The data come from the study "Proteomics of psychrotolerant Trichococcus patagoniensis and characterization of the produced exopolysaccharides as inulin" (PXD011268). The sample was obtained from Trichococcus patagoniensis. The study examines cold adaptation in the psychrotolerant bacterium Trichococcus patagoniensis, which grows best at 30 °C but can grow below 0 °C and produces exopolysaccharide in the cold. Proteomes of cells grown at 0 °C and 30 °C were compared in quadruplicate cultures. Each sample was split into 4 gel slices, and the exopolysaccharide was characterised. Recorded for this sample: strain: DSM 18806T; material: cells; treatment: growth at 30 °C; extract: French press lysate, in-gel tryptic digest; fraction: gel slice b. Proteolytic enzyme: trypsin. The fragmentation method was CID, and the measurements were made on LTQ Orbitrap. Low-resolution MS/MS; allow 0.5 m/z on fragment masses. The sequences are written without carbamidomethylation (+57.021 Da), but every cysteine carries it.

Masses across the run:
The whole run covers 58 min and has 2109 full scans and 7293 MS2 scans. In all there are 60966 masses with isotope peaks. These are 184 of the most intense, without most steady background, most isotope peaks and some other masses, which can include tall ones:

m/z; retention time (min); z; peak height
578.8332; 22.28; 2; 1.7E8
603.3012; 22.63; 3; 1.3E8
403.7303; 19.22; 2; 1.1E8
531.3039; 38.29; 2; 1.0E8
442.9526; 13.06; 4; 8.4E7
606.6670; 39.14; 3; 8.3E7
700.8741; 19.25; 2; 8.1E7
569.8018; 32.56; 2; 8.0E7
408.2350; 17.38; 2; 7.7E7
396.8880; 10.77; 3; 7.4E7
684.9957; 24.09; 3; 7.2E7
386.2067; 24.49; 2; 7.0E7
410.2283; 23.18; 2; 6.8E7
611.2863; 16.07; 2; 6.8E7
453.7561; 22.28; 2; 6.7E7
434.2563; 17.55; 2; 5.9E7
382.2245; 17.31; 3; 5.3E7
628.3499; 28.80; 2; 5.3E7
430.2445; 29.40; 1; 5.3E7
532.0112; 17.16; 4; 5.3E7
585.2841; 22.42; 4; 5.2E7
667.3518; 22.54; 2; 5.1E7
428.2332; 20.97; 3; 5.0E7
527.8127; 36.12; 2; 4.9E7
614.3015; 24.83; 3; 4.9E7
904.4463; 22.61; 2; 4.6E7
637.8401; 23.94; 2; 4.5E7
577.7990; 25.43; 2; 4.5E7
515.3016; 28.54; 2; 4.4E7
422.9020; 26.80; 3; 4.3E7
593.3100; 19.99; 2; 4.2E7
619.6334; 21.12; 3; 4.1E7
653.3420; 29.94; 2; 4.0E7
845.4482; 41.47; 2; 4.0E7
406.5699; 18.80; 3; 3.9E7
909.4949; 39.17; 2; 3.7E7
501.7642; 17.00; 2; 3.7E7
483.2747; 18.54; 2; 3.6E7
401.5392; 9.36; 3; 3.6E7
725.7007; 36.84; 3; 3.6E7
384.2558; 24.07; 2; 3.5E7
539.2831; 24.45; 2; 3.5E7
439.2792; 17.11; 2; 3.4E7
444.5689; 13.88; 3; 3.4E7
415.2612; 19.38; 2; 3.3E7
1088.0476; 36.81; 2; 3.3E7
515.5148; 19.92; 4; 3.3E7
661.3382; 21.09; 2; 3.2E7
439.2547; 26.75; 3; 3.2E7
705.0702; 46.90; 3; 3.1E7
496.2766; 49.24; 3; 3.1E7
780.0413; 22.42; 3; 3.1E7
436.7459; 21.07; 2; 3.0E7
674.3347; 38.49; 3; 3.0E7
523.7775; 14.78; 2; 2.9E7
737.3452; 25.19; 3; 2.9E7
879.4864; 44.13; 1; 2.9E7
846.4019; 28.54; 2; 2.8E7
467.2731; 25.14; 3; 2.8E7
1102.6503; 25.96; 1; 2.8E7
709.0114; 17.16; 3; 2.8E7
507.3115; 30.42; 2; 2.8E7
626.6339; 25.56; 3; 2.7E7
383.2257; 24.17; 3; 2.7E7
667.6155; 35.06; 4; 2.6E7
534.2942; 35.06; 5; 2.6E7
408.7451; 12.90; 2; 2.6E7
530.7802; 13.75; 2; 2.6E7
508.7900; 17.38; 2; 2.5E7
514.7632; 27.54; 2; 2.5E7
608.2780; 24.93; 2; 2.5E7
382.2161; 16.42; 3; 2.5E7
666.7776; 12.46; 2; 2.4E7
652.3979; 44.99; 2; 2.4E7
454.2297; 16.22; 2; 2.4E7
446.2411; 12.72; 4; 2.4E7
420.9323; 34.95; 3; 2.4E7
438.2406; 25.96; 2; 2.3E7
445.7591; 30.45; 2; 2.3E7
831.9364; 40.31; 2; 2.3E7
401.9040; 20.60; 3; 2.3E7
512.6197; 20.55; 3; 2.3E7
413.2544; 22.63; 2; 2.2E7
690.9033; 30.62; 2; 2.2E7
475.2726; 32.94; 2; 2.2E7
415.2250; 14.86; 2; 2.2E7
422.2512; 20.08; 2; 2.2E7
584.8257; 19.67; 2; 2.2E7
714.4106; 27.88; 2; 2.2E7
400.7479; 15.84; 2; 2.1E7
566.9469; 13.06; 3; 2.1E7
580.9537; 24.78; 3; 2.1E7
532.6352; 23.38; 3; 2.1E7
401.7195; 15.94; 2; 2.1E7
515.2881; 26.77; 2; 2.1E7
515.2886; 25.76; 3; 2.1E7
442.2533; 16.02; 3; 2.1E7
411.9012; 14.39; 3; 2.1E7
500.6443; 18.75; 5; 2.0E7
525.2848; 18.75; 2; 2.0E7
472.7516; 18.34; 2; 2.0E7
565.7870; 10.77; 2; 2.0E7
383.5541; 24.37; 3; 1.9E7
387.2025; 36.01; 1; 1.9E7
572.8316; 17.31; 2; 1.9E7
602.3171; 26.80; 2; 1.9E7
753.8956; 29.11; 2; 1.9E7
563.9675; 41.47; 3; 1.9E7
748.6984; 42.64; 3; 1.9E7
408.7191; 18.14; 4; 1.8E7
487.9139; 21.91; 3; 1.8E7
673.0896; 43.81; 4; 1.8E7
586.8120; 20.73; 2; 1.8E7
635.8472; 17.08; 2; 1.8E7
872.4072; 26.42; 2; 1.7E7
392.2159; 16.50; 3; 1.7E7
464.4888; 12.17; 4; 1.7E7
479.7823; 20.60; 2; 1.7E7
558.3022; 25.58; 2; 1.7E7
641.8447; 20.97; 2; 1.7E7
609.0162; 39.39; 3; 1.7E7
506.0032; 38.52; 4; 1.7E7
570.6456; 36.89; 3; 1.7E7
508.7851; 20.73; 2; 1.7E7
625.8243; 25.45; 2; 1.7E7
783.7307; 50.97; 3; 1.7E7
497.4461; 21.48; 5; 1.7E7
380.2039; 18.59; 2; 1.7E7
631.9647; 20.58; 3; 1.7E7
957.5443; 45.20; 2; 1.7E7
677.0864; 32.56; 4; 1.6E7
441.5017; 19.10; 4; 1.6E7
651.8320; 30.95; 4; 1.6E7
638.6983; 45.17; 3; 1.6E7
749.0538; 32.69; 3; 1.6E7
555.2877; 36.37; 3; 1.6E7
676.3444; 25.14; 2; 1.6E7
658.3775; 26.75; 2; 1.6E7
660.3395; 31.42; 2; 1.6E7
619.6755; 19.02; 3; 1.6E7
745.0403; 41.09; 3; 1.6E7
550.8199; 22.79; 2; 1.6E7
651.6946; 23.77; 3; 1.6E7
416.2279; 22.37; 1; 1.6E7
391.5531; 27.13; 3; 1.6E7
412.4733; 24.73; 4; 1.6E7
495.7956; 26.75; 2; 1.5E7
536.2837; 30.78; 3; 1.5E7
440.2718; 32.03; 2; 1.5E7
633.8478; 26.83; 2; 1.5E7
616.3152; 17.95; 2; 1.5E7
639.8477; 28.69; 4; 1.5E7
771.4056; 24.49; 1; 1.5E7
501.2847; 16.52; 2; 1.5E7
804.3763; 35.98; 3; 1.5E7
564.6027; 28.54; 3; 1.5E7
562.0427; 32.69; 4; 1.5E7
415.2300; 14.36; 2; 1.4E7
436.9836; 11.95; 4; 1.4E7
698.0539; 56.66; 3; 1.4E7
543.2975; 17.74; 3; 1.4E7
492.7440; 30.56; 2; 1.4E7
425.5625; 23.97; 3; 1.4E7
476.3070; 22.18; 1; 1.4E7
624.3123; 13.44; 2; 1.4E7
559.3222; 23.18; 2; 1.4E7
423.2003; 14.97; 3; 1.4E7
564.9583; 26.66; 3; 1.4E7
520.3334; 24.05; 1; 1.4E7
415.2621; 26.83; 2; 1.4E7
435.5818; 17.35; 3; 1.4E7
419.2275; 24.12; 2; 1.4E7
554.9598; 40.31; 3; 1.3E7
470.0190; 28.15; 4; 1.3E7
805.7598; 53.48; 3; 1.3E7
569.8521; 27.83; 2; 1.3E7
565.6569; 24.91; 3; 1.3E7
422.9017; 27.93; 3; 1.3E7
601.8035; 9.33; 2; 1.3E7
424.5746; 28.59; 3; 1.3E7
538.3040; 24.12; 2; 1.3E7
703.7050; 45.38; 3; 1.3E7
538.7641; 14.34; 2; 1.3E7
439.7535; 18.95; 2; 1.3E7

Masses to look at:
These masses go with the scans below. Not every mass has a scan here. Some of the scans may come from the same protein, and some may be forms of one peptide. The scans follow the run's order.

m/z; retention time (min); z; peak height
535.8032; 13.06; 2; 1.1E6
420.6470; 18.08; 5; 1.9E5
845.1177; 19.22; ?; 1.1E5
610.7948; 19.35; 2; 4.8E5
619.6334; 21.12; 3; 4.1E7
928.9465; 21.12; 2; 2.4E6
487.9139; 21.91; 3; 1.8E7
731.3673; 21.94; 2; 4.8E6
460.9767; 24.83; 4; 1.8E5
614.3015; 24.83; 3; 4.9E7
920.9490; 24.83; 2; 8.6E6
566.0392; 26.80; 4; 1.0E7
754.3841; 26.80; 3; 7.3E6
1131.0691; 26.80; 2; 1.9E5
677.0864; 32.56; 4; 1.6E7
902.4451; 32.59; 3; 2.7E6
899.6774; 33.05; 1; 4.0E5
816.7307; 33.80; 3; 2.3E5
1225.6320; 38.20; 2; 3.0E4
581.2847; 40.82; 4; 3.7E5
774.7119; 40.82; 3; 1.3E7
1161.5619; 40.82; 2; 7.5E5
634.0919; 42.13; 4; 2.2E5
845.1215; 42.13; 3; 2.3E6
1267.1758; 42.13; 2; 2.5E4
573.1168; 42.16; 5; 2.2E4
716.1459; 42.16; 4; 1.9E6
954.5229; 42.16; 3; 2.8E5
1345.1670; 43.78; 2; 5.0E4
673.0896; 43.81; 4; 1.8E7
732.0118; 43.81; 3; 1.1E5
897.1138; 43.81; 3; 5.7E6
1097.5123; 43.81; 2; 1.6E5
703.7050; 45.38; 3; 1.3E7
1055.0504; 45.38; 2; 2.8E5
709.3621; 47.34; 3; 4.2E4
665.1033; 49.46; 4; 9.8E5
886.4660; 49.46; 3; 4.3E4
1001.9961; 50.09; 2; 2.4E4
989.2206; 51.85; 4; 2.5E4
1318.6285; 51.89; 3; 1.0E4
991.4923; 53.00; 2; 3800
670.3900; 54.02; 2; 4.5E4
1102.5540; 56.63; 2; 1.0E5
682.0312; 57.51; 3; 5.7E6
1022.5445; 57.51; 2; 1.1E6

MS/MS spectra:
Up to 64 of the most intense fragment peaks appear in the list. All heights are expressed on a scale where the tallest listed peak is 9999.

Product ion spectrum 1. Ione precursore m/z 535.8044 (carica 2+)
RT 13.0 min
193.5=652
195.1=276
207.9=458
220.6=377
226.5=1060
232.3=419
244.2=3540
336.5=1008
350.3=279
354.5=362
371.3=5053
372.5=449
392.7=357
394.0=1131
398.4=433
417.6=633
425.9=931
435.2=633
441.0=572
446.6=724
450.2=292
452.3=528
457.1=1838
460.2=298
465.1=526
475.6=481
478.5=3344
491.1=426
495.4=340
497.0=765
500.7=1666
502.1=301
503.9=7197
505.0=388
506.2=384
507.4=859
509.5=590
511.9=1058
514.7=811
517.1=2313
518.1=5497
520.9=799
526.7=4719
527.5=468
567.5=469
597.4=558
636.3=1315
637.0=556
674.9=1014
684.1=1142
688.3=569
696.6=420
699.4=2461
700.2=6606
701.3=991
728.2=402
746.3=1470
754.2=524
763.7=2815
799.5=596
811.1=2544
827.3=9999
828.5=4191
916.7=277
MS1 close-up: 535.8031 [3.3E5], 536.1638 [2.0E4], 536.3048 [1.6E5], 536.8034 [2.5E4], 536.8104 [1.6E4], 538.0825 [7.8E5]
Matched peaks: no assignments
Candidate: not identified

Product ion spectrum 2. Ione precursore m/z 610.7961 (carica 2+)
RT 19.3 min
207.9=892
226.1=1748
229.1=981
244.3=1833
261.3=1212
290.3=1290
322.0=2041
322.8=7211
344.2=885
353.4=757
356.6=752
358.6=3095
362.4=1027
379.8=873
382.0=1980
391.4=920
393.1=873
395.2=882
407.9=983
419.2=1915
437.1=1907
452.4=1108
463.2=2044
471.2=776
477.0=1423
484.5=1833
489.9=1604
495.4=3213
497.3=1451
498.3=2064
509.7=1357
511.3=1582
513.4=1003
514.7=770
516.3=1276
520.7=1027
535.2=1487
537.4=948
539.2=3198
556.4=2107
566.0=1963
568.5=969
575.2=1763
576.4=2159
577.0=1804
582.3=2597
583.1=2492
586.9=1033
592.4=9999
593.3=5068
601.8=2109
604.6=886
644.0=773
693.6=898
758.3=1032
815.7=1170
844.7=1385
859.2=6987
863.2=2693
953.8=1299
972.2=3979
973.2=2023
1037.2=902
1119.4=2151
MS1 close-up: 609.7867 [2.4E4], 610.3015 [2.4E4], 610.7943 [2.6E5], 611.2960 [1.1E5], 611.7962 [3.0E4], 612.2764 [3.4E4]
Matched peaks: 261.3 -> y2 +NK | 516.3 -> y5 +GTP | 859.2 -> y8 +DLD | 972.2 -> y9 +I | 1119.4 -> y10 +M(ox) | 477.0 -> b4 | 863.2 -> b8 | 344.2 -> b3-H2O | 601.8 -> prec-H2O^2+ | 973.2 -> y9 13C
Candidate: TM(ox)IDLDGTPNK
Match probability: 98%

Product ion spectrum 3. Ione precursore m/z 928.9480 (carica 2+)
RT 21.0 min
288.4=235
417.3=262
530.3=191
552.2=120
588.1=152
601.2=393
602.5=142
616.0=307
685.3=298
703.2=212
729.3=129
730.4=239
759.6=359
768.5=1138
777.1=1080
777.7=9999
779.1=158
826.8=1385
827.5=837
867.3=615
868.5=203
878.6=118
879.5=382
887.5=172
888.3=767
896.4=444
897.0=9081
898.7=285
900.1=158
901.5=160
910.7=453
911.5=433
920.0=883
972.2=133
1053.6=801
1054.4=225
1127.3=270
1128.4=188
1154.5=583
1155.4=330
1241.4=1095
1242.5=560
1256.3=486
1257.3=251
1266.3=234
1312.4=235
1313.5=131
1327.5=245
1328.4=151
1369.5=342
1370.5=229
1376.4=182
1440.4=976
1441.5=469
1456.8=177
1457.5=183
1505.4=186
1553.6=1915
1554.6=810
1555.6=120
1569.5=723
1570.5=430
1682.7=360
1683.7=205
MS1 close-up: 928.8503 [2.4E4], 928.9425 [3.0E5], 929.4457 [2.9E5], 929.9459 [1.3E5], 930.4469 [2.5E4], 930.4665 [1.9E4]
Matched peaks: 417.3 -> y3 +ELR | 601.2 -> y5 +AI | 730.4 -> y6 +E | 867.3 -> y7 +H | 1053.6 -> y9 +GE | 1154.5 -> y10 +T | 1241.4 -> y11 +S | 1312.4 -> y12 +A | 1369.5 -> y13 +G | 1553.6 -> y15 +PS | 777.7 -> y15^2+ | 826.8 -> y16^2+ +V | 616.0 -> b7 | 703.2 -> b8 +S | 1127.3 -> b12 | 1256.3 -> b13 +E | 1327.5 -> b14 +A | 1440.4 -> b15 +I | 1569.5 -> b16 +E | 1682.7 -> b17 +L | 768.5 -> y15-H2O^2+ | 920.0 -> prec-H2O^2+ | 868.5 -> y7 13C | 1054.4 -> y9 13C | 1128.4 -> b12 13C | 1155.4 -> y10 13C | 1242.5 -> y11 13C | 1257.3 -> b13 13C | 1313.5 -> y12 13C | 1328.4 -> b14 13C | 1370.5 -> y13 13C | 1441.5 -> b15 13C | 1554.6 -> y15 13C | 1570.5 -> b16 13C | 1683.7 -> b17 13C
Candidate: GM(ox)VPSGASTGEHEAIELR
Match probability: 99%

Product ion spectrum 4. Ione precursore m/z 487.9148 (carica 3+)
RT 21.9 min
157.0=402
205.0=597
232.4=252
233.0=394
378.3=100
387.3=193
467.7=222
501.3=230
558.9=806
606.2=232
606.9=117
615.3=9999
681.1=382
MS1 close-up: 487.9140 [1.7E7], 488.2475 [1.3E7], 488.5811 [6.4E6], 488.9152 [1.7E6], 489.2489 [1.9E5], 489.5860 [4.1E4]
Matched peaks: 615.3 -> y5 | 558.9 -> y10^2+ | 681.1 -> y12^2+ +MI | 233.0 -> b2 +TM | 205.0 -> a2
Candidate: TMIDLDGTPNKEK
Match probability: 99%

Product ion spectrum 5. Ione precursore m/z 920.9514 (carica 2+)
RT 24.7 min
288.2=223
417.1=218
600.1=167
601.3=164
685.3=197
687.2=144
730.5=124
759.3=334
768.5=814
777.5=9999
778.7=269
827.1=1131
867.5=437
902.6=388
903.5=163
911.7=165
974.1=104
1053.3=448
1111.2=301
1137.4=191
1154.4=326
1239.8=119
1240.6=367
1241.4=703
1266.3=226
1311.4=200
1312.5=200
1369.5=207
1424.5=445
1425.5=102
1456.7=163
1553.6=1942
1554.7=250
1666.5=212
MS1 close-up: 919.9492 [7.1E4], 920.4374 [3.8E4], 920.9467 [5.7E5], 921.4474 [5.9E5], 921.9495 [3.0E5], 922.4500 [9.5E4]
Compared with scan 3, the neutral mass is about 15.99 Da lighter. Recurring here: that scan's y3, y7, y9, y10, y11 and y13. Moved by the same mass: that scan's b7 to 600.1, b8 to 687.2, b12 to 1111.2, b13 to 1240.6, b14 to 1311.4.
Matched peaks: 417.1 -> y3 +ELR | 867.5 -> y7 | 1053.3 -> y9 +GE | 1154.4 -> y10 +T | 1241.4 -> y11 +S | 1369.5 -> y13 +GA | 600.1 -> b7 | 687.2 -> b8 +S | 1111.2 -> b12 | 1240.6 -> b13 +E | 1311.4 -> b14 +A | 1424.5 -> b15 +I | 1666.5 -> b17 +EL | 768.5 -> y15-H2O^2+ or b16-H2O^2+ | 777.5 -> y15^2+ or b16^2+ | 827.1 -> b10-H2O or y16^2+ | 1553.6 -> y15 or b16 | 1425.5 -> b15 13C
Candidate: GMVPSGASTGEHEAIELR
Match probability: 99%

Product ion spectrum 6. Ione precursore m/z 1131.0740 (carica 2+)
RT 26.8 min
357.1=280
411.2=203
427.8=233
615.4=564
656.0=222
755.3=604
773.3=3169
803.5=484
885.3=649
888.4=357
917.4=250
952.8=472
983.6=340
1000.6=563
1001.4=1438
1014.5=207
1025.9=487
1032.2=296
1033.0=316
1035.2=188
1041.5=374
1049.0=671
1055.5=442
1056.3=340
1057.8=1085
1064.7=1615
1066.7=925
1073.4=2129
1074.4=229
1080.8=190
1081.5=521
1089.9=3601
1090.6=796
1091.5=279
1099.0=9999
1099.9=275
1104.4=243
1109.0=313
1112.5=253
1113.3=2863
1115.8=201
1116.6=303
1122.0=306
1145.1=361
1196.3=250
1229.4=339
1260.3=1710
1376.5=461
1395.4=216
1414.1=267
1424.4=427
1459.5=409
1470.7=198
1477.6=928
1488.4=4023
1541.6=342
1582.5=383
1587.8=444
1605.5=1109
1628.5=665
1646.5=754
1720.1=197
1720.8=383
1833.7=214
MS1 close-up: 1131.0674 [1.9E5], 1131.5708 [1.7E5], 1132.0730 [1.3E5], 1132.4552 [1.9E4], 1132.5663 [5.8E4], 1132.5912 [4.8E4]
Matched peaks: 773.3 -> y7 | 888.4 -> y8 +D | 1001.4 -> y9 +L | 1116.6 -> y10 +D | 1229.4 -> y11 +I | 1376.5 -> y12 +M(ox) | 1477.6 -> y13 +T | 1605.5 -> y14 +K | 803.5 -> y14^2+ | 1720.8 -> y15 +D | 1833.7 -> y16 +I | 917.4 -> y16^2+ | 952.8 -> y17^2+ +A | 1073.4 -> y19^2+ +QL | 357.1 -> b3 +DQL | 656.0 -> b6 +AID | 885.3 -> b8 +KT | 1032.2 -> b9 +M(ox) | 1260.3 -> b11 +ID | 1488.4 -> b13 +LD | 1646.5 -> b15 +GT | 1057.8 -> b19^2+ | 755.3 -> y7-H2O | 1459.5 -> y13-H2O | 1587.8 -> y14-H2O | 1064.7 -> y19-H2O^2+ | 411.2 -> b4-NH3 | 1014.5 -> b9-H2O | 1470.7 -> b13-H2O | 1122.0 -> prec-H2O^2+
Candidate: DQLAIDKTM(ox)IDLDGTPNKEK
Match probability: 99%

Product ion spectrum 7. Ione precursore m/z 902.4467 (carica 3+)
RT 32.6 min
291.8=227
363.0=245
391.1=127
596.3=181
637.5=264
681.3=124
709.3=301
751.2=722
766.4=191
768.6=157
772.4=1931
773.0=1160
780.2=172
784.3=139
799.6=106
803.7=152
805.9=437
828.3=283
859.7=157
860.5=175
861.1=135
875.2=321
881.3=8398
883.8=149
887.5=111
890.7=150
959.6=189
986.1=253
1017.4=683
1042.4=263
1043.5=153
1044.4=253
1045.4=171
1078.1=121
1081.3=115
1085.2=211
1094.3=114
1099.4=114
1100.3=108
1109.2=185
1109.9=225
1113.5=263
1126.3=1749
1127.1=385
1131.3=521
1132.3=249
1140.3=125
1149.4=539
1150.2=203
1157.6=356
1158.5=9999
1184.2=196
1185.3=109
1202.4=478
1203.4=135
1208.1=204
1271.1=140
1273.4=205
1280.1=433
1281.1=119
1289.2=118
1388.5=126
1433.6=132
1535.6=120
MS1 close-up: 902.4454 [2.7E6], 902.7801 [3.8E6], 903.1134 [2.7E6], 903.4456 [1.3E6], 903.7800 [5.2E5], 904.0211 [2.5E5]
Matched peaks: 828.3 -> y6 | 1044.4 -> y8 +SE | 1131.3 -> y9 +S | 1202.4 -> y10 +A | 1273.4 -> y11 +A | 637.5 -> y11^2+ | 1158.5 -> y21^2+ | 772.4 -> y21^3+ | 291.8 -> b3 +AGY | 1113.5 -> y9-H2O | 363.0 -> a4 | 1045.4 -> y8 13C | 1132.3 -> y9 13C | 1203.4 -> y10 13C
Candidate: AGYVPGKDVVLAM(ox)DAASSEFYNKEK
Match probability: 99%

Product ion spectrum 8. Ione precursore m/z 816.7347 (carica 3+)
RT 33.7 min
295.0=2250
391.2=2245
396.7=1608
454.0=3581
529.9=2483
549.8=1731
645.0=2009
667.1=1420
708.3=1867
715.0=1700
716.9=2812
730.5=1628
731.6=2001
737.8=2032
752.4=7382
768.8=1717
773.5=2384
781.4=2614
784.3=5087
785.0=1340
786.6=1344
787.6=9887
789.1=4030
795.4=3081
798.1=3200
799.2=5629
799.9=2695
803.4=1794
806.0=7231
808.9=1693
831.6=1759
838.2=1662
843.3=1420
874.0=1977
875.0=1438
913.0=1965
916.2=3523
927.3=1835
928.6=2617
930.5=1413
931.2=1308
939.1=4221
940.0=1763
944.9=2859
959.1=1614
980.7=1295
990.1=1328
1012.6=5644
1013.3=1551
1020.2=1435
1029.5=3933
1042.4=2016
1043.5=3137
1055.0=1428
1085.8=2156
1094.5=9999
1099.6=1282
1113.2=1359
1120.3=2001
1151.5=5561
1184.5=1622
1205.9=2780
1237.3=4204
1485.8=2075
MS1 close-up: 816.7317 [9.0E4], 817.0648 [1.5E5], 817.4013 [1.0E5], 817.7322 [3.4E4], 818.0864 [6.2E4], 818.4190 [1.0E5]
Matched peaks: 787.6 -> y6 | 781.4 -> y14^2+ | 1029.5 -> y19^2+ | 391.2 -> b4 | 1099.6 -> b11 | 716.9 -> b14^2+ +AM(ox)D | 752.4 -> b15^2+ +A | 831.6 -> b17^2+ +AS | 1094.5 -> b21^2+ | 1151.5 -> b22^2+ +N | 1485.8 -> b15-H2O | 930.5 -> b19-H2O^2+
Candidate: AGYVPGKDVVLAM(ox)DAASSEFYNK
Match probability: 99%

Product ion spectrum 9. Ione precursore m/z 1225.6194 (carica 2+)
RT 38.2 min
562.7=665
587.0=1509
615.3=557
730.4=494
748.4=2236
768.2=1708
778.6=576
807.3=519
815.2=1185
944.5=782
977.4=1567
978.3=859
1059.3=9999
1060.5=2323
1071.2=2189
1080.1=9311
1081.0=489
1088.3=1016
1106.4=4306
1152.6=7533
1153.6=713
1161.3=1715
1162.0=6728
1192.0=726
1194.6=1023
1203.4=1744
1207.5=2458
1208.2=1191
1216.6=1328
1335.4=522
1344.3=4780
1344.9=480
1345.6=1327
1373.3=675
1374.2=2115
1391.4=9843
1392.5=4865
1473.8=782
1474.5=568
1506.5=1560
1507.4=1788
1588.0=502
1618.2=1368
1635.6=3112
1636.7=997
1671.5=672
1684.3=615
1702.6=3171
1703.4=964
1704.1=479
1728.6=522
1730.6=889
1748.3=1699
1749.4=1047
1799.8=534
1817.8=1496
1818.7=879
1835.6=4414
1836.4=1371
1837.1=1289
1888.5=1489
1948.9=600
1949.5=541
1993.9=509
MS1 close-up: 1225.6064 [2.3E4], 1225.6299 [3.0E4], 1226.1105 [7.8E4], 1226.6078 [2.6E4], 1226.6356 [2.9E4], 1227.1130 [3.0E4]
Matched peaks: 748.4 -> y6 | 977.4 -> y8 +ND | 1106.4 -> y9 +E | 1391.4 -> y12 +GLD | 1506.5 -> y13 +D | 1635.6 -> y14 +E | 1835.6 -> y16 +SI | 1948.9 -> y17 +I | 1080.1 -> y19^2+ +PI | 1162.0 -> y20^2+ +Y | 615.3 -> b5 | 815.2 -> b7 +SI | 944.5 -> b8 +E | 1059.3 -> b9 +D | 1344.3 -> b12 +GLD | 1473.8 -> b13 +E | 1702.6 -> b15 +ND | 730.4 -> y6-H2O | 1203.4 -> y10-H2O | 1373.3 -> y12-H2O | 1730.6 -> y15-H2O | 1817.8 -> y16-H2O | 587.0 -> a5 | 1088.3 -> y9-H2O or b19^2+ | 1152.6 -> b20^2+ or y20-H2O^2+ | 1216.6 -> prec-H2O^2+ | 978.3 -> y8 13C | 1060.5 -> b9 13C | 1392.5 -> y12 13C | 1507.4 -> y13 13C | 1636.7 -> y14 13C | 1703.4 -> b15 13C | 1818.7 -> y16-H2O 13C | 1836.4 -> y16 13C
Candidate: KYPIISIEDGLDENDWEGTKK
Match probability: 99%

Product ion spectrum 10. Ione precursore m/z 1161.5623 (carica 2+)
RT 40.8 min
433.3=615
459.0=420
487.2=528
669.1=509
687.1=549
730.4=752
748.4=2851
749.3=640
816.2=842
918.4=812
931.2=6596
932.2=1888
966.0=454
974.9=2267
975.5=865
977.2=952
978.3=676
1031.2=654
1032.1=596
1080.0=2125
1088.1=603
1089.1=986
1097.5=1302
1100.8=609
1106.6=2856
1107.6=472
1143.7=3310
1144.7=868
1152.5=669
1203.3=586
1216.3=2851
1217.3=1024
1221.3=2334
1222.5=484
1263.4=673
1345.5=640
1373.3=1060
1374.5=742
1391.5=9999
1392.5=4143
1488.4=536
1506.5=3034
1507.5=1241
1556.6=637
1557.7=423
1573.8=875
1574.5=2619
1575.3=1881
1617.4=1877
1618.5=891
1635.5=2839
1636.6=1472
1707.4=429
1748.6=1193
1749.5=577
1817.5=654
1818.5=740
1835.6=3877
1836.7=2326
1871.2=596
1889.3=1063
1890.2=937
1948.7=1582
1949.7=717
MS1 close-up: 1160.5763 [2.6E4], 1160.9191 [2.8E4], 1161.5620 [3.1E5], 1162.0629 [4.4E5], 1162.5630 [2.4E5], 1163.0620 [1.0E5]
Relative to scan 9, the neutral mass is about 128.11 Da lighter. Shared peaks include that scan's y6, y8, y12, y13, y14, y16, y17 and y19^2+. Shifted by that mass: scan 9's b5 to 487.2 (b4 here), b7 to 687.1 (b6 here), b8 to 816.2 (b7 here), b9 to 931.2 (b8 here), b12 to 1216.3 (b11 here).
Matched peaks: 748.4 -> y6 | 977.2 -> y8 +ND | 1221.3 -> y10 +DE | 1391.5 -> y12 +GL | 1506.5 -> y13 +D | 1635.5 -> y14 +E | 1748.6 -> y15 +I | 1835.6 -> y16 +S | 918.4 -> y16^2+ | 1948.7 -> y17 +I | 974.9 -> y17^2+ | 1031.2 -> y18^2+ +I | 1080.0 -> y19^2+ +P | 487.2 -> b4 | 687.1 -> b6 +SI | 816.2 -> b7 +E | 931.2 -> b8 +D | 1216.3 -> b11 +GLD | 1345.5 -> b12 +E | 1574.5 -> b14 +ND | 1203.3 -> y10-H2O | 1373.3 -> y12-H2O | 1488.4 -> y13-H2O | 1617.4 -> y14-H2O | 1817.5 -> y16-H2O | 669.1 -> b6-H2O | 1556.6 -> b14-H2O | 459.0 -> a4 | 1152.5 -> prec-H2O^2+ | 749.3 -> y6 13C | 932.2 -> b8 13C | 978.3 -> y8 13C | 1217.3 -> b11 13C | 1392.5 -> y12 13C | 1507.5 -> y13 13C | 1557.7 -> b14-H2O 13C | 1575.3 -> b14 13C | 1636.6 -> y14 13C | 1749.5 -> y15 13C | 1818.5 -> y16-H2O 13C | 1836.7 -> y16 13C | 1949.7 -> y17 13C
Candidate: YPIISIEDGLDENDWEGTKK
Match probability: 99%

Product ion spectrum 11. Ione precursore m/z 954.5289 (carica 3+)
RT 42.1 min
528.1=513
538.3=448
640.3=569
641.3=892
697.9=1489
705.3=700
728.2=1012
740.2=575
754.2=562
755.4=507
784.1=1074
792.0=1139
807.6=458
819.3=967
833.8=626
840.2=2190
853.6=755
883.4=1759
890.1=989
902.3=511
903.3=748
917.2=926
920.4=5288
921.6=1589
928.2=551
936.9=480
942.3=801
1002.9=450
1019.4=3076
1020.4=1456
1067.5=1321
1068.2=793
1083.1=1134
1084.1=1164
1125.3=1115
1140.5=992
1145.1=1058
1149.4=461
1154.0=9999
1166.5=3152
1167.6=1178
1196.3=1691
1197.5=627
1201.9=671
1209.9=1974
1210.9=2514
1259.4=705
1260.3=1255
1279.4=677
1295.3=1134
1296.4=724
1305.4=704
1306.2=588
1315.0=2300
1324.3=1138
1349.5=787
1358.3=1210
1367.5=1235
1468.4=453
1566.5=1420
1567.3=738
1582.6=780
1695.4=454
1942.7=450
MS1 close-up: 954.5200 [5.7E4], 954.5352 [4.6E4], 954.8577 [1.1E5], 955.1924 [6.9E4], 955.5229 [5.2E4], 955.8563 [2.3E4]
Matched peaks: 705.3 -> y6 | 819.3 -> y7 +N | 920.4 -> y8 +T | 1019.4 -> y9 +V | 1166.5 -> y10 +F | 1279.4 -> y11 +L | 640.3 -> y11^2+ | 697.9 -> y12^2+ +D | 1566.5 -> y14 +GD | 784.1 -> y14^2+ | 890.1 -> y16^2+ +IV | 1067.5 -> y19^2+ +KVQ | 1125.3 -> y20^2+ +D | 1154.0 -> y21^2+ +G | 1209.9 -> y22^2+ +L | 1259.4 -> y23^2+ +V | 840.2 -> y23^3+ | 1324.3 -> y24^2+ +E | 883.4 -> y24^3+ | 728.2 -> b7 | 1196.3 -> b11 | 1582.6 -> b15 | 792.0 -> b15^2+ | 1358.3 -> b25^2+ | 902.3 -> y8-H2O | 903.3 -> y8-NH3 | 1149.4 -> y10-NH3 | 538.3 -> b5-H2O | 528.1 -> a5 | 1145.1 -> y21-NH3^2+ or y21-H2O^2+ | 1315.0 -> b24^2+ or y24-H2O^2+ | 921.6 -> y8 13C | 1020.4 -> y9 13C | 1167.6 -> y10 13C | 1197.5 -> b11 13C
Candidate: LTEVLGDKVQIVGDDLFVTNTEKLSK
Match probability: 99%

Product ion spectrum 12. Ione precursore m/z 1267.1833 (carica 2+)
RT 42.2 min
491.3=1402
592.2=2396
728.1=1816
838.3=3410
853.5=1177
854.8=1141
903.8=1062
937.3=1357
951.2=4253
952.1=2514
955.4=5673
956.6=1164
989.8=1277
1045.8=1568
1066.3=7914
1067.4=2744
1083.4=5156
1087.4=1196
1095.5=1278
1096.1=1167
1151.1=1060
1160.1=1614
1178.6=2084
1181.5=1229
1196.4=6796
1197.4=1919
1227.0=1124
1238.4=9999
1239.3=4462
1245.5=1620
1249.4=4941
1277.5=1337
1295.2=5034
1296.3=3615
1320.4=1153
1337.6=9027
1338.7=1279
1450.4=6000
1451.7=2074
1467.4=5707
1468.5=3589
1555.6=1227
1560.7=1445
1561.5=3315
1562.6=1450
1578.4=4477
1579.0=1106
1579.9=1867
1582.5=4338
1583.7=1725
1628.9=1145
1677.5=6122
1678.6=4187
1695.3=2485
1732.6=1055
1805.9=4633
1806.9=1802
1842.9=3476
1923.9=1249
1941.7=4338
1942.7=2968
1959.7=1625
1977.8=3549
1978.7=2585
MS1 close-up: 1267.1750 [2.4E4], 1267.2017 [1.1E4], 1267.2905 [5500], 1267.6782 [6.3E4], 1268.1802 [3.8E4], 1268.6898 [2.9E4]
Relative to scan 11, the neutral mass is about 328.21 Da lighter. Shared peaks include that scan's b7, b11 and b15. Moved by the same mass, divided by the ion's charge: that scan's y8 to 592.2 (y5 here), y10 to 838.3 (y7 here), y11 to 951.2 (y8 here), y14 to 1238.4 (y11 here), y21^2+ to 989.8 (y18^2+ here).
Matched peaks: 592.2 -> y5 | 838.3 -> y7 +FV | 951.2 -> y8 +L | 1066.3 -> y9 +D | 1181.5 -> y10 +D | 1238.4 -> y11 +G | 1337.6 -> y12 +V | 1450.4 -> y13 +I | 1578.4 -> y14 +Q | 1677.5 -> y15 +V | 1805.9 -> y16 +K | 1977.8 -> y18 +GD | 989.8 -> y18^2+ | 1045.8 -> y19^2+ +L | 1095.5 -> y20^2+ +V | 1160.1 -> y21^2+ +E | 728.1 -> b7 | 955.4 -> b9 +KV | 1083.4 -> b10 +Q | 1196.4 -> b11 +I | 1467.4 -> b14 +VGD | 1582.5 -> b15 +D | 1842.9 -> b17 +LF | 1941.7 -> b18 +V | 1320.4 -> y12-NH3 | 1959.7 -> y18-H2O | 1151.1 -> y21-H2O^2+ | 937.3 -> b9-H2O | 1178.6 -> b11-H2O | 1277.5 -> b12-H2O | 1923.9 -> b18-H2O | 952.1 -> y8 13C | 956.6 -> b9 13C | 1067.4 -> y9 13C | 1197.4 -> b11 13C | 1239.3 -> y11 13C | 1338.7 -> y12 13C | 1468.5 -> b14 13C | 1583.7 -> b15 13C | 1678.6 -> y15 13C | 1806.9 -> y16 13C | 1942.7 -> b18 13C | 1978.7 -> y18 13C
Candidate: LTEVLGDKVQIVGDDLFVTNTEK
Match probability: 99%

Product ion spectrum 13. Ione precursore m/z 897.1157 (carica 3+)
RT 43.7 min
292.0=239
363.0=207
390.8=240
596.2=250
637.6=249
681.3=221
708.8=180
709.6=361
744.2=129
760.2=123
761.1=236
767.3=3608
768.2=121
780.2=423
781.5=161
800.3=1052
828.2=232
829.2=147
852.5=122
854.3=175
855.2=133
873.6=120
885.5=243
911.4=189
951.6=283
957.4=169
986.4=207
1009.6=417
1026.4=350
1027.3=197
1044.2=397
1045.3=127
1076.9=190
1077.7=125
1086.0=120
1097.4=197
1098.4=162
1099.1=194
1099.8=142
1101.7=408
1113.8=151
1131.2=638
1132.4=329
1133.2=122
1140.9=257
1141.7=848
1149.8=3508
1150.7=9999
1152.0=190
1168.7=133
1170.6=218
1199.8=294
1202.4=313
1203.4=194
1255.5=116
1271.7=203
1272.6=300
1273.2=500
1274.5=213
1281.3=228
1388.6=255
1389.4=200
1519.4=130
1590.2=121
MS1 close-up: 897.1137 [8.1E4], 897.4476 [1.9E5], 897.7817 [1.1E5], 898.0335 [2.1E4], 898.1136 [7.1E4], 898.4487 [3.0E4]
Compared with scan 7, the neutral mass is about 15.99 Da lighter. Recurring here: scan 7's b3, y6, y8, y9, y10 and y11. Moved by the same mass, divided by the ion's charge: scan 7's y21^3+ to 767.3.
Matched peaks: 681.3 -> y5 | 828.2 -> y6 +F | 1044.2 -> y8 +SE | 1131.2 -> y9 +S | 1202.4 -> y10 +A | 1273.2 -> y11 +A | 951.6 -> y17^2+ | 1101.7 -> y20^2+ +GKD | 1149.8 -> y21^2+ +P | 767.3 -> y21^3+ | 800.3 -> y22^3+ +V | 292.0 -> b3 +AGY | 390.8 -> b4 +V | 986.4 -> b10 | 1170.6 -> b12 +LA | 1026.4 -> y8-H2O | 1140.9 -> y21-H2O^2+ | 1141.7 -> y21-NH3^2+ | 363.0 -> a4 | 829.2 -> y6 13C | 1027.3 -> y8-H2O 13C | 1045.3 -> y8 13C | 1132.4 -> y9 13C | 1203.4 -> y10 13C
Candidate: AGYVPGKDVVLAMDAASSEFYNKEK
Match probability: 99%

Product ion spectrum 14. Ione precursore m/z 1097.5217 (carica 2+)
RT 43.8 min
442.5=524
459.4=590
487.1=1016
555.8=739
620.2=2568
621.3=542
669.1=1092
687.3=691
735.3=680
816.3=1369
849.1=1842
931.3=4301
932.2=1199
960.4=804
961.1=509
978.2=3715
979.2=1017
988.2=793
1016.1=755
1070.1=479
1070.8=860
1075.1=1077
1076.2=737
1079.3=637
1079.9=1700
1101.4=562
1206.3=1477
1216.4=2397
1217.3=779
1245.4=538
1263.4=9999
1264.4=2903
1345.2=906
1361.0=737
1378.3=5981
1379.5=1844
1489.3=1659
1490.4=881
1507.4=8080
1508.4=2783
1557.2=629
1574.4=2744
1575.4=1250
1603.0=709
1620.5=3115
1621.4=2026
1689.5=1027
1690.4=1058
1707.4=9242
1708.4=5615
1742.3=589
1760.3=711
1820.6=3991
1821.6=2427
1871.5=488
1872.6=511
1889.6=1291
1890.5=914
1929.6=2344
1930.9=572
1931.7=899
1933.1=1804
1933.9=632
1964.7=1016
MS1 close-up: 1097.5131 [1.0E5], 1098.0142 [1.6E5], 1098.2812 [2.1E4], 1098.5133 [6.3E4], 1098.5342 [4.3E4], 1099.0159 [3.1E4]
Compared with scan 10, this peptide measures about 128.08 Da lighter. The peaks in common include that scan's b4, b6, b7, b8, b11 and b14. Moved by the same mass: scan 10's y6 to 620.2 (y5 here), y8 to 849.1 (y7 here), y12 to 1263.4 (y11 here), y13 to 1378.3 (y12 here), y14 to 1507.4 (y13 here).
Matched peaks: 620.2 -> y5 | 735.3 -> y6 +D | 849.1 -> y7 +N | 978.2 -> y8 +E | 1206.3 -> y10 +LD | 1263.4 -> y11 +G | 1378.3 -> y12 +D | 1507.4 -> y13 +E | 1620.5 -> y14 +I | 1707.4 -> y15 +S | 1820.6 -> y16 +I | 1016.1 -> y18^2+ +PI | 487.1 -> b4 | 687.3 -> b6 +SI | 816.3 -> b7 +E | 931.3 -> b8 +D | 988.2 -> b9 +G | 1101.4 -> b10 +L | 1216.4 -> b11 +D | 1574.4 -> b14 +END | 1889.6 -> b16 +WE | 1245.4 -> y11-H2O | 1489.3 -> y13-H2O | 1689.5 -> y15-H2O | 669.1 -> b6-H2O | 1871.5 -> b16-H2O | 1929.6 -> b17-NH3 | 960.4 -> a9 or y8-H2O | 621.3 -> y5 13C | 932.2 -> b8 13C | 979.2 -> y8 13C | 1217.3 -> b11 13C | 1264.4 -> y11 13C | 1490.4 -> y13-H2O 13C | 1508.4 -> y13 13C | 1575.4 -> b14 13C | 1621.4 -> y14 13C | 1690.4 -> y15-H2O 13C | 1708.4 -> y15 13C | 1821.6 -> y16 13C | 1890.5 -> b16 13C
Candidate: YPIISIEDGLDENDWEGTK
Match probability: 99%

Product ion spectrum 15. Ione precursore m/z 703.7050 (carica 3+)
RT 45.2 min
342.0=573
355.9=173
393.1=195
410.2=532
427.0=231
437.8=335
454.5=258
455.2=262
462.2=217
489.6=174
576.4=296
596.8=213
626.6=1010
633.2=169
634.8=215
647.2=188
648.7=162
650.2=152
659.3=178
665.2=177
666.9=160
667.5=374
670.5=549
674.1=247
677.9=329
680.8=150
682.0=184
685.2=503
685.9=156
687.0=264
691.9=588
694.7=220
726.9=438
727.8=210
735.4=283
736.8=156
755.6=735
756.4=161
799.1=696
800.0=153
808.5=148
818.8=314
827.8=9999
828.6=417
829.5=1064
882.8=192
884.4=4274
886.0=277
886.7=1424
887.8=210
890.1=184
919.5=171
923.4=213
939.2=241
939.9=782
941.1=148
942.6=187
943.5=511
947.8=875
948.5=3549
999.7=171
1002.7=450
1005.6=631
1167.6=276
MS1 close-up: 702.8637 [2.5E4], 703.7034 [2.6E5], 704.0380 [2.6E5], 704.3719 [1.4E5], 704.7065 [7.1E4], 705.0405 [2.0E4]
Matched peaks: 1167.6 -> y10 | 827.8 -> y15^2+ | 884.4 -> y16^2+ +I | 948.5 -> y17^2+ +Q | 1005.6 -> y18^2+ +N | 455.2 -> b4 | 626.6 -> y17-H2O^3+
Candidate: VNQIGSLTETFEAIEMAKK
Match probability: 99%

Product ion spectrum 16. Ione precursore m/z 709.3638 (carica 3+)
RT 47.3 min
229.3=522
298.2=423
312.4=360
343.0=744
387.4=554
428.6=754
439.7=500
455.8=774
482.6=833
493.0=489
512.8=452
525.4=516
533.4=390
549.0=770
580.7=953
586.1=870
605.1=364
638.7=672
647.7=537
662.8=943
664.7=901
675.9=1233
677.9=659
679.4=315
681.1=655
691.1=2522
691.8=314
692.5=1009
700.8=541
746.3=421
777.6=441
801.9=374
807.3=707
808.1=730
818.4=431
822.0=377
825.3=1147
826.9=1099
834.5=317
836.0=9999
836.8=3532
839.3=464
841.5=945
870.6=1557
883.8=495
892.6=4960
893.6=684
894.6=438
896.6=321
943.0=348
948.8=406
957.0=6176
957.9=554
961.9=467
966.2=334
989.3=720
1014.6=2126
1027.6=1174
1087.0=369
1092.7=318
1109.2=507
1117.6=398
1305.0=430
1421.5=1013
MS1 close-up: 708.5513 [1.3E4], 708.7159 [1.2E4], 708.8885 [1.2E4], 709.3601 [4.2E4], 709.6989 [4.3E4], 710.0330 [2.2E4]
Compared with scan 15, this peptide measures about 16.98 Da heavier. Shifted by that mass, divided by the ion's charge: that scan's y15^2+ to 836.0, y16^2+ to 892.6, y17^2+ to 957.0.
Matched peaks: 836.0 -> y15^2+ | 892.6 -> y16^2+ +I | 957.0 -> y17^2+ +Q(deam) | 826.9 -> y15-H2O^2+
Candidate: VNQ(deam)IGSLTETFEAIEM(ox)AKK
Match probability: 60%
Alternatives: VN(deam)QIGSLTETFEAIEM(ox)AKK 5%

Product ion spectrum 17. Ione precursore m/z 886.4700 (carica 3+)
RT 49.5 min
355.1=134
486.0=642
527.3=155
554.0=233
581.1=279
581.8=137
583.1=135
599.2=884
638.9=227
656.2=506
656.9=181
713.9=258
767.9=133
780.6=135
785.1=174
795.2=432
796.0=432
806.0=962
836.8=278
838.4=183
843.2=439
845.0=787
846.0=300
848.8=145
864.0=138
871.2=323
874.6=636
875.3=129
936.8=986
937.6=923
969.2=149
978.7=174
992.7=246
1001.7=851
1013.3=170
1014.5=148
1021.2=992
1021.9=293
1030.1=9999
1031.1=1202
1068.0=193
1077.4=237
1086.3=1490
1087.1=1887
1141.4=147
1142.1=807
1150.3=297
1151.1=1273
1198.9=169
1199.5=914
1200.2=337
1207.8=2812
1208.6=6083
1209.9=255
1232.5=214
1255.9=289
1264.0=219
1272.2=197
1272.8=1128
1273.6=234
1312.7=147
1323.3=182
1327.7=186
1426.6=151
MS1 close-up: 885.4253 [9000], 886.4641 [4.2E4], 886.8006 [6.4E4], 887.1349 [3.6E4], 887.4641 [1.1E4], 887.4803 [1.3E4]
Matched peaks: 1426.6 -> y12 | 713.9 -> y12^2+ | 795.2 -> y13^2+ +Y | 845.0 -> y14^2+ +V | 936.8 -> y16^2+ +LA | 1001.7 -> y17^2+ +E | 1030.1 -> y18^2+ +G | 1087.1 -> y19^2+ +L | 1151.1 -> y20^2+ +Q | 1208.6 -> y21^2+ +D | 806.0 -> y21^3+ | 1272.8 -> y22^2+ +E | 486.0 -> b4 | 599.2 -> b5 +L | 1255.9 -> b22^2+ | 1021.2 -> y18-H2O^2+ or b18^2+ | 1142.1 -> y20-NH3^2+ or y20-H2O^2+
Candidate: IEDQLGELAVYDGLKSFYNLKNK
Match probability: 99%

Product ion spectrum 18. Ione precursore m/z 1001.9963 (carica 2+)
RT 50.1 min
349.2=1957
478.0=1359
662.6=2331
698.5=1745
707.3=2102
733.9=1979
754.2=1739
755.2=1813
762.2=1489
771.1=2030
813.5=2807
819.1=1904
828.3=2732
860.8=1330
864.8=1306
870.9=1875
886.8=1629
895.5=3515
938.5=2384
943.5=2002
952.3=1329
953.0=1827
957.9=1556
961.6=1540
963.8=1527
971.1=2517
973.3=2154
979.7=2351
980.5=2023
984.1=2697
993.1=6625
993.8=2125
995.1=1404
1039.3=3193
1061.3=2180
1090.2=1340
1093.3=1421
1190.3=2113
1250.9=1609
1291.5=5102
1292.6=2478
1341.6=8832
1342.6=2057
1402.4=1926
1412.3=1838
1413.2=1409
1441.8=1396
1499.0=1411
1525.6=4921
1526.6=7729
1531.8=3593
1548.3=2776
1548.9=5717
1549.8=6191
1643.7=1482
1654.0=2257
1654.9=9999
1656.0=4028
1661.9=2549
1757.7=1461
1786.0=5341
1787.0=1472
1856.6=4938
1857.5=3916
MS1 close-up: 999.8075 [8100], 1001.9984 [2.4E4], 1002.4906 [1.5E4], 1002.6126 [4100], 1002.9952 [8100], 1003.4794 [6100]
Matched peaks: 349.2 -> y3 +MAK | 662.6 -> y6 +AIE | 1061.3 -> y9 +TFE(na) | 1291.5 -> y11 +TE | 1548.9 -> y14 +GSL | 1661.9 -> y15 +I | 895.5 -> y16^2+ +Q | 1341.6 -> b12 | 1525.6 -> b14 +AI | 1654.9 -> b15 +E | 1786.0 -> b16 +M | 813.5 -> y7 or b8 | 943.5 -> y8-NH3 or y17-H2O^2+ | 993.1 -> prec-H2O^2+ | 1292.6 -> y11 13C | 1342.6 -> b12 13C | 1549.8 -> y14 13C | 1656.0 -> b15 13C | 1787.0 -> b16 13C
Candidate: VNQIGSLTETFEAIEMAK and a sodium ion in place of a proton (+21.982 Da), position not fixed by the fragments
Match probability: 90%

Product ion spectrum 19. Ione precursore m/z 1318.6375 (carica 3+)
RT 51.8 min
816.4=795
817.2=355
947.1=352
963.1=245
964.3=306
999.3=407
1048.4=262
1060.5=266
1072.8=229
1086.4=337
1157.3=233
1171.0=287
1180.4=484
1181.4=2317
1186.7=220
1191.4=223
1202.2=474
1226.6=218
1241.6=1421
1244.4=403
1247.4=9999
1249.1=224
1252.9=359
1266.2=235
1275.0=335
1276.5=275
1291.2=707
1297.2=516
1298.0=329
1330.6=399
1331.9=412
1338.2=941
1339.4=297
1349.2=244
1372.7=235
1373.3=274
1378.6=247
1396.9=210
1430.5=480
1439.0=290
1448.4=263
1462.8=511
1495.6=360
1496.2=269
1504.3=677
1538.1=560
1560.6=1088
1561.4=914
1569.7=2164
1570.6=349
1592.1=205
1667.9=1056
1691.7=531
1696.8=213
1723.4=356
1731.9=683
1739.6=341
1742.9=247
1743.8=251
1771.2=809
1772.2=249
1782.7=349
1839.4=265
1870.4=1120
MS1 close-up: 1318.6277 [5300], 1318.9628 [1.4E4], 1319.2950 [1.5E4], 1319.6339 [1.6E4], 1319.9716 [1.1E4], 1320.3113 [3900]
Matched peaks: 816.4 -> y8 | 1060.5 -> y10 +IM | 1742.9 -> y15 | 1181.4 -> y32^3+ | 1870.4 -> y34^2+ +PT | 1247.4 -> y34^3+ | 1372.7 -> b13 | 1782.7 -> b17 | 1504.3 -> b27^2+ | 1569.7 -> b28^2+ +M | 1731.9 -> b32^2+ | 1560.6 -> b28-H2O^2+ | 1667.9 -> b30^2+ or b16 | 1771.2 -> y32^2+ or b33-H2O^2+ | 1743.8 -> y15 13C
Candidate: TLPTPM(ox)M(ox)NIINGGSHADNSIDFQEFMIMPVGAPTFK
Match probability: 85%

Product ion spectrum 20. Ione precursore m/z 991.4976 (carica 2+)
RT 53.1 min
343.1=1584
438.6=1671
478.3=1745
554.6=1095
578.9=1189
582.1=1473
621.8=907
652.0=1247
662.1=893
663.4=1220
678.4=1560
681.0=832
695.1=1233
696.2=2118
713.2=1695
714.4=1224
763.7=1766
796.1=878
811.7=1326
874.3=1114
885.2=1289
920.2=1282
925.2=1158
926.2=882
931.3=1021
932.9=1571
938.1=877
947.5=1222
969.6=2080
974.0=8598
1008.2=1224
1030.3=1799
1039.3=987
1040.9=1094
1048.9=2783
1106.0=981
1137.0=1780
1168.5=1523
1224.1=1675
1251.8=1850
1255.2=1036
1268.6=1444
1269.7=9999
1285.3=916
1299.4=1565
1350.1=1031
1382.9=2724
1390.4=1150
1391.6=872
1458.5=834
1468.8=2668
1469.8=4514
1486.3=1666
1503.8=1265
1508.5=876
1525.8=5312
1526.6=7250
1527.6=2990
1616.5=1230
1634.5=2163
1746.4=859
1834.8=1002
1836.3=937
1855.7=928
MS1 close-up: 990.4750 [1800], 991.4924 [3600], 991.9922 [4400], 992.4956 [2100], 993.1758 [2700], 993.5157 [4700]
Matched peaks: 478.3 -> y4 | 1039.3 -> y9 | 1168.5 -> y10 +E | 1269.7 -> y11 +T | 1382.9 -> y12 +L | 1469.8 -> y13 +S | 1526.6 -> y14 +G | 343.1 -> b3 +VN(deam)Q | 713.2 -> b7 | 1527.6 -> y14 13C
Candidate: VN(deam)QIGSLTETFEAIEMAK
Match probability: 55%
Alternatives: VNQ(deam)IGSLTETFEAIEMAK 45%

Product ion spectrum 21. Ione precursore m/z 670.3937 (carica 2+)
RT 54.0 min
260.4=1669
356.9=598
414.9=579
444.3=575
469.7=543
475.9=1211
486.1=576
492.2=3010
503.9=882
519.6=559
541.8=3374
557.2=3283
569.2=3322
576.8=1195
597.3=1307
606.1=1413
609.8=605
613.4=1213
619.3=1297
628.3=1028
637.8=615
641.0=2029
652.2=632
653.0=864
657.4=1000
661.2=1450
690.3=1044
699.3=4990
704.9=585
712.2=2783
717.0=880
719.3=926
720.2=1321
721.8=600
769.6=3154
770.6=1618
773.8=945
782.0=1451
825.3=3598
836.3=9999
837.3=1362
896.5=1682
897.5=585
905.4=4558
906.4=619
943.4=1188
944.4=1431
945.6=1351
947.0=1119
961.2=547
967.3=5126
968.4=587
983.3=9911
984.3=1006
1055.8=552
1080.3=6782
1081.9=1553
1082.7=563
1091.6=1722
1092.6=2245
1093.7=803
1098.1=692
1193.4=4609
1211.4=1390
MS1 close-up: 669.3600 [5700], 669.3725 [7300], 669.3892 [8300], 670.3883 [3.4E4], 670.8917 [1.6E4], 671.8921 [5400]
Matched peaks: 444.3 -> y4 | 628.3 -> y6 +LA | 699.3 -> y7 +A | 836.3 -> y8 +H | 983.3 -> y9 +F | 492.2 -> y9^2+ | 541.8 -> y10^2+ +V | 1211.4 -> y11 +E | 606.1 -> y11^2+ | 356.9 -> b4 | 503.9 -> b5 +F | 641.0 -> b6 +H | 712.2 -> b7 +A | 825.3 -> b8 +L | 896.5 -> b9 +A | 967.3 -> b10 +A | 1080.3 -> b11 +I | 1193.4 -> b12 +L | 486.1 -> b5-H2O | 597.3 -> b12^2+ or y11-H2O^2+ | 661.2 -> prec-H2O^2+ | 837.3 -> y8 13C | 897.5 -> b9 13C | 968.4 -> b10 13C | 984.3 -> y9 13C
Candidate: GAEVFHALAAILK
Match probability: 99%

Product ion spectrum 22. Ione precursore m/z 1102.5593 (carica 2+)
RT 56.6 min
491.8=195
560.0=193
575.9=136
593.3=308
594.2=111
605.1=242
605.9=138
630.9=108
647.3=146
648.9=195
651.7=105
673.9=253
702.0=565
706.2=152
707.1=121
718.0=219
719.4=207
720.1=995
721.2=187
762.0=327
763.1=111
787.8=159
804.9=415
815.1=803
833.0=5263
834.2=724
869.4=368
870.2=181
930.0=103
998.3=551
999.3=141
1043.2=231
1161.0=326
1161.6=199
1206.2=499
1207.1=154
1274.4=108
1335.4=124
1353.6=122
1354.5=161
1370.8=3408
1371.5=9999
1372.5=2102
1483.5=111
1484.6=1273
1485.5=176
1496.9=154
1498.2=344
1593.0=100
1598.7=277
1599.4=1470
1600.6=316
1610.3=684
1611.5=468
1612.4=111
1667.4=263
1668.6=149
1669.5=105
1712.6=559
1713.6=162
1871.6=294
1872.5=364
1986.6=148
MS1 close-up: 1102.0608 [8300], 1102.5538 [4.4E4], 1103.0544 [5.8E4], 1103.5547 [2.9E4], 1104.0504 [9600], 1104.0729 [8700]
Matched peaks: 593.3 -> y6 | 706.2 -> y7 +L | 869.4 -> y8 +Y | 998.3 -> y9 +Q(deam) | 1371.5 -> y12 +PLY | 1484.6 -> y13 +I | 1599.4 -> y14 +D | 1712.6 -> y15 +L | 605.1 -> b6 | 720.1 -> b7 +D | 833.0 -> b8 +I | 1043.2 -> b10 +PL | 1206.2 -> b11 +Y | 702.0 -> b7-H2O | 815.1 -> b8-H2O | 594.2 -> y6 13C | 721.2 -> b7 13C | 834.2 -> b8 13C | 999.3 -> y9 13C | 1207.1 -> b11 13C | 1372.5 -> y12 13C | 1485.5 -> y13 13C | 1600.6 -> y14 13C | 1713.6 -> y15 13C
Candidate: AAADYLDIPLYQ(deam)YLGGFNAK
Match probability: 60%
Alternatives: AAADYLDIPLYQYLGGFN(deam)AK 35%

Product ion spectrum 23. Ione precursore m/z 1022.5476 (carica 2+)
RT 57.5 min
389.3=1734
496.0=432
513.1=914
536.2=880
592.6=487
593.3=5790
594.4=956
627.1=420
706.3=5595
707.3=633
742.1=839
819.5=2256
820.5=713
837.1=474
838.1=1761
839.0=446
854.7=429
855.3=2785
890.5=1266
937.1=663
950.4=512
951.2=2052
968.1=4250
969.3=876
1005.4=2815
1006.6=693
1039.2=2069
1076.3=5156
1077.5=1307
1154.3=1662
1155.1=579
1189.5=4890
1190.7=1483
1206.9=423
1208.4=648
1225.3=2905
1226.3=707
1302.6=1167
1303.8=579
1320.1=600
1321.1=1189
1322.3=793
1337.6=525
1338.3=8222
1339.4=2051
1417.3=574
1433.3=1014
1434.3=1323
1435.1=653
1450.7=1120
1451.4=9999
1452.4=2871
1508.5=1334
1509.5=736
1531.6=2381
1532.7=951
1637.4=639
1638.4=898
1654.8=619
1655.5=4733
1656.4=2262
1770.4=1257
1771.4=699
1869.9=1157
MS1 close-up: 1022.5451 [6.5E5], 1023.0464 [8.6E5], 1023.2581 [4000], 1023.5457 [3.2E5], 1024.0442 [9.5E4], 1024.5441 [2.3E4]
Matched peaks: 389.3 -> y3 +DVR | 536.2 -> y4 +F | 593.3 -> y5 +G | 706.3 -> y6 +L | 819.5 -> y7 +I | 890.5 -> y8 +A | 1005.4 -> y9 +D | 1076.3 -> y10 +A | 1189.5 -> y11 +I | 1302.6 -> y12 +I | 1531.6 -> y14 +ND | 937.1 -> y17^2+ +ENV | 513.1 -> b5 | 627.1 -> b6 +N | 742.1 -> b7 +D | 855.3 -> b8 +I | 968.1 -> b9 +I | 1039.2 -> b10 +A | 1154.3 -> b11 +D | 1225.3 -> b12 +A | 1338.3 -> b13 +I | 1451.4 -> b14 +L | 1508.5 -> b15 +G | 1655.5 -> b16 +F | 1770.4 -> b17 +D | 1869.9 -> b18 +V | 496.0 -> b5-NH3 | 837.1 -> b8-H2O | 838.1 -> b8-NH3 | 950.4 -> b9-H2O | 951.2 -> b9-NH3 | 1208.4 -> b12-NH3 | 594.4 -> y5 13C | 707.3 -> y6 13C | 820.5 -> y7 13C | 839.0 -> b8-NH3 13C | 969.3 -> b9 13C | 1077.5 -> y10 13C | 1155.1 -> b11 13C | 1190.7 -> y11 13C | 1226.3 -> b12 13C | 1339.4 -> b13 13C | 1452.4 -> b14 13C | 1509.5 -> b15 13C | 1532.7 -> y14 13C | 1656.4 -> b16 13C | 1771.4 -> b17 13C
Candidate: AVENVNDIIADAILGFDVR
Match probability: 99%

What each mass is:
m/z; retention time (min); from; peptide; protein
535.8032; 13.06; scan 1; unknown; -
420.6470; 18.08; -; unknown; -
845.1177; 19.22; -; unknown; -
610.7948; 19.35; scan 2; TM(ox)IDLDGTPNK; eno
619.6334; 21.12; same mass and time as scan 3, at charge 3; GM(ox)VPSGASTGEHEAIELR; eno
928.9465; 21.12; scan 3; GM(ox)VPSGASTGEHEAIELR; eno
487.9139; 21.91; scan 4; TMIDLDGTPNKEK; eno
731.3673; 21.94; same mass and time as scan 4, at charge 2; TMIDLDGTPNKEK; eno
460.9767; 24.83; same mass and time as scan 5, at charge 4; GMVPSGASTGEHEAIELR; eno
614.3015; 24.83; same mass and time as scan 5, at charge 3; GMVPSGASTGEHEAIELR; eno
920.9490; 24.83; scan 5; GMVPSGASTGEHEAIELR; eno
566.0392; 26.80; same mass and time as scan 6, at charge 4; DQLAIDKTM(ox)IDLDGTPNKEK; eno
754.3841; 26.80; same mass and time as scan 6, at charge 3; DQLAIDKTM(ox)IDLDGTPNKEK; eno
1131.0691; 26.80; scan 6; DQLAIDKTM(ox)IDLDGTPNKEK; eno
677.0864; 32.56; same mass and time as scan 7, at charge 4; AGYVPGKDVVLAM(ox)DAASSEFYNKEK; eno
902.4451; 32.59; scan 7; AGYVPGKDVVLAM(ox)DAASSEFYNKEK; eno
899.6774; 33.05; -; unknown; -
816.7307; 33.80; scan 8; AGYVPGKDVVLAM(ox)DAASSEFYNK; eno
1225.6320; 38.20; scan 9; KYPIISIEDGLDENDWEGTKK; eno
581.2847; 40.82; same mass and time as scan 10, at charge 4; YPIISIEDGLDENDWEGTKK; eno
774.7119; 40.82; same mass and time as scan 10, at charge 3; YPIISIEDGLDENDWEGTKK; eno
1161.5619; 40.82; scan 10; YPIISIEDGLDENDWEGTKK; eno
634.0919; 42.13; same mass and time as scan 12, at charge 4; LTEVLGDKVQIVGDDLFVTNTEK; eno
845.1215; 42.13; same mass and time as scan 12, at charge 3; LTEVLGDKVQIVGDDLFVTNTEK; eno
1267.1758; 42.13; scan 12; LTEVLGDKVQIVGDDLFVTNTEK; eno
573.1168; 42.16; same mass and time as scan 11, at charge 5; LTEVLGDKVQIVGDDLFVTNTEKLSK; eno
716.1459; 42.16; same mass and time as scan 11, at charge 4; LTEVLGDKVQIVGDDLFVTNTEKLSK; eno
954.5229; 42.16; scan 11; LTEVLGDKVQIVGDDLFVTNTEKLSK; eno
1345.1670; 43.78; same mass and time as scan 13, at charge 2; AGYVPGKDVVLAMDAASSEFYNKEK; eno
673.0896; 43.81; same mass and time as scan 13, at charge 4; AGYVPGKDVVLAMDAASSEFYNKEK; eno
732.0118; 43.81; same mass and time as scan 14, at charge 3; YPIISIEDGLDENDWEGTK; eno
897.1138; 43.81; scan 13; AGYVPGKDVVLAMDAASSEFYNKEK; eno
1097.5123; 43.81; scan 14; YPIISIEDGLDENDWEGTK; eno
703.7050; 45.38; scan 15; VNQIGSLTETFEAIEMAKK; eno
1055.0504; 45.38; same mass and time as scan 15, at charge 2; VNQIGSLTETFEAIEMAKK; eno
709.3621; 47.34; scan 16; VNQ(deam)IGSLTETFEAIEM(ox)AKK (uncertain); eno, if the peptide is right
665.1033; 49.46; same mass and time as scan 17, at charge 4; IEDQLGELAVYDGLKSFYNLKNK; eno
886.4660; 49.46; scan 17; IEDQLGELAVYDGLKSFYNLKNK; eno
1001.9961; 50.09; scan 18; VNQIGSLTETFEAIEMAK with a sodium ion in place of a proton (+21.982 Da); the site is not settled; eno
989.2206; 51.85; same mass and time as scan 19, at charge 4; TLPTPM(ox)M(ox)NIINGGSHADNSIDFQEFMIMPVGAPTFK; eno
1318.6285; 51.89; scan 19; TLPTPM(ox)M(ox)NIINGGSHADNSIDFQEFMIMPVGAPTFK; eno
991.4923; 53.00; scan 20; VN(deam)QIGSLTETFEAIEMAK (site uncertain); eno
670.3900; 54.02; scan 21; GAEVFHALAAILK; eno
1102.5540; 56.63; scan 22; AAADYLDIPLYQ(deam)YLGGFNAK (site uncertain); eno
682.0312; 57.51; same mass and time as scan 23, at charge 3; AVENVNDIIADAILGFDVR; eno
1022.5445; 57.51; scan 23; AVENVNDIIADAILGFDVR; eno

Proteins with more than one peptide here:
- Scans 2, 3, 4, 5, 6, 7, 8, 9, 10, 11, 12, 13, 14, 15, 17, 18, 19, 20, 21, 22 and 23: 18 peptides of Enolase (eno, A0A2T5IN80). These scans cover residues 35-52, 67-105, 121-176, 182-194, 229-253, 281-327, 341-359 and 410-432 of its 432 residues. Scan 16 may belong here too.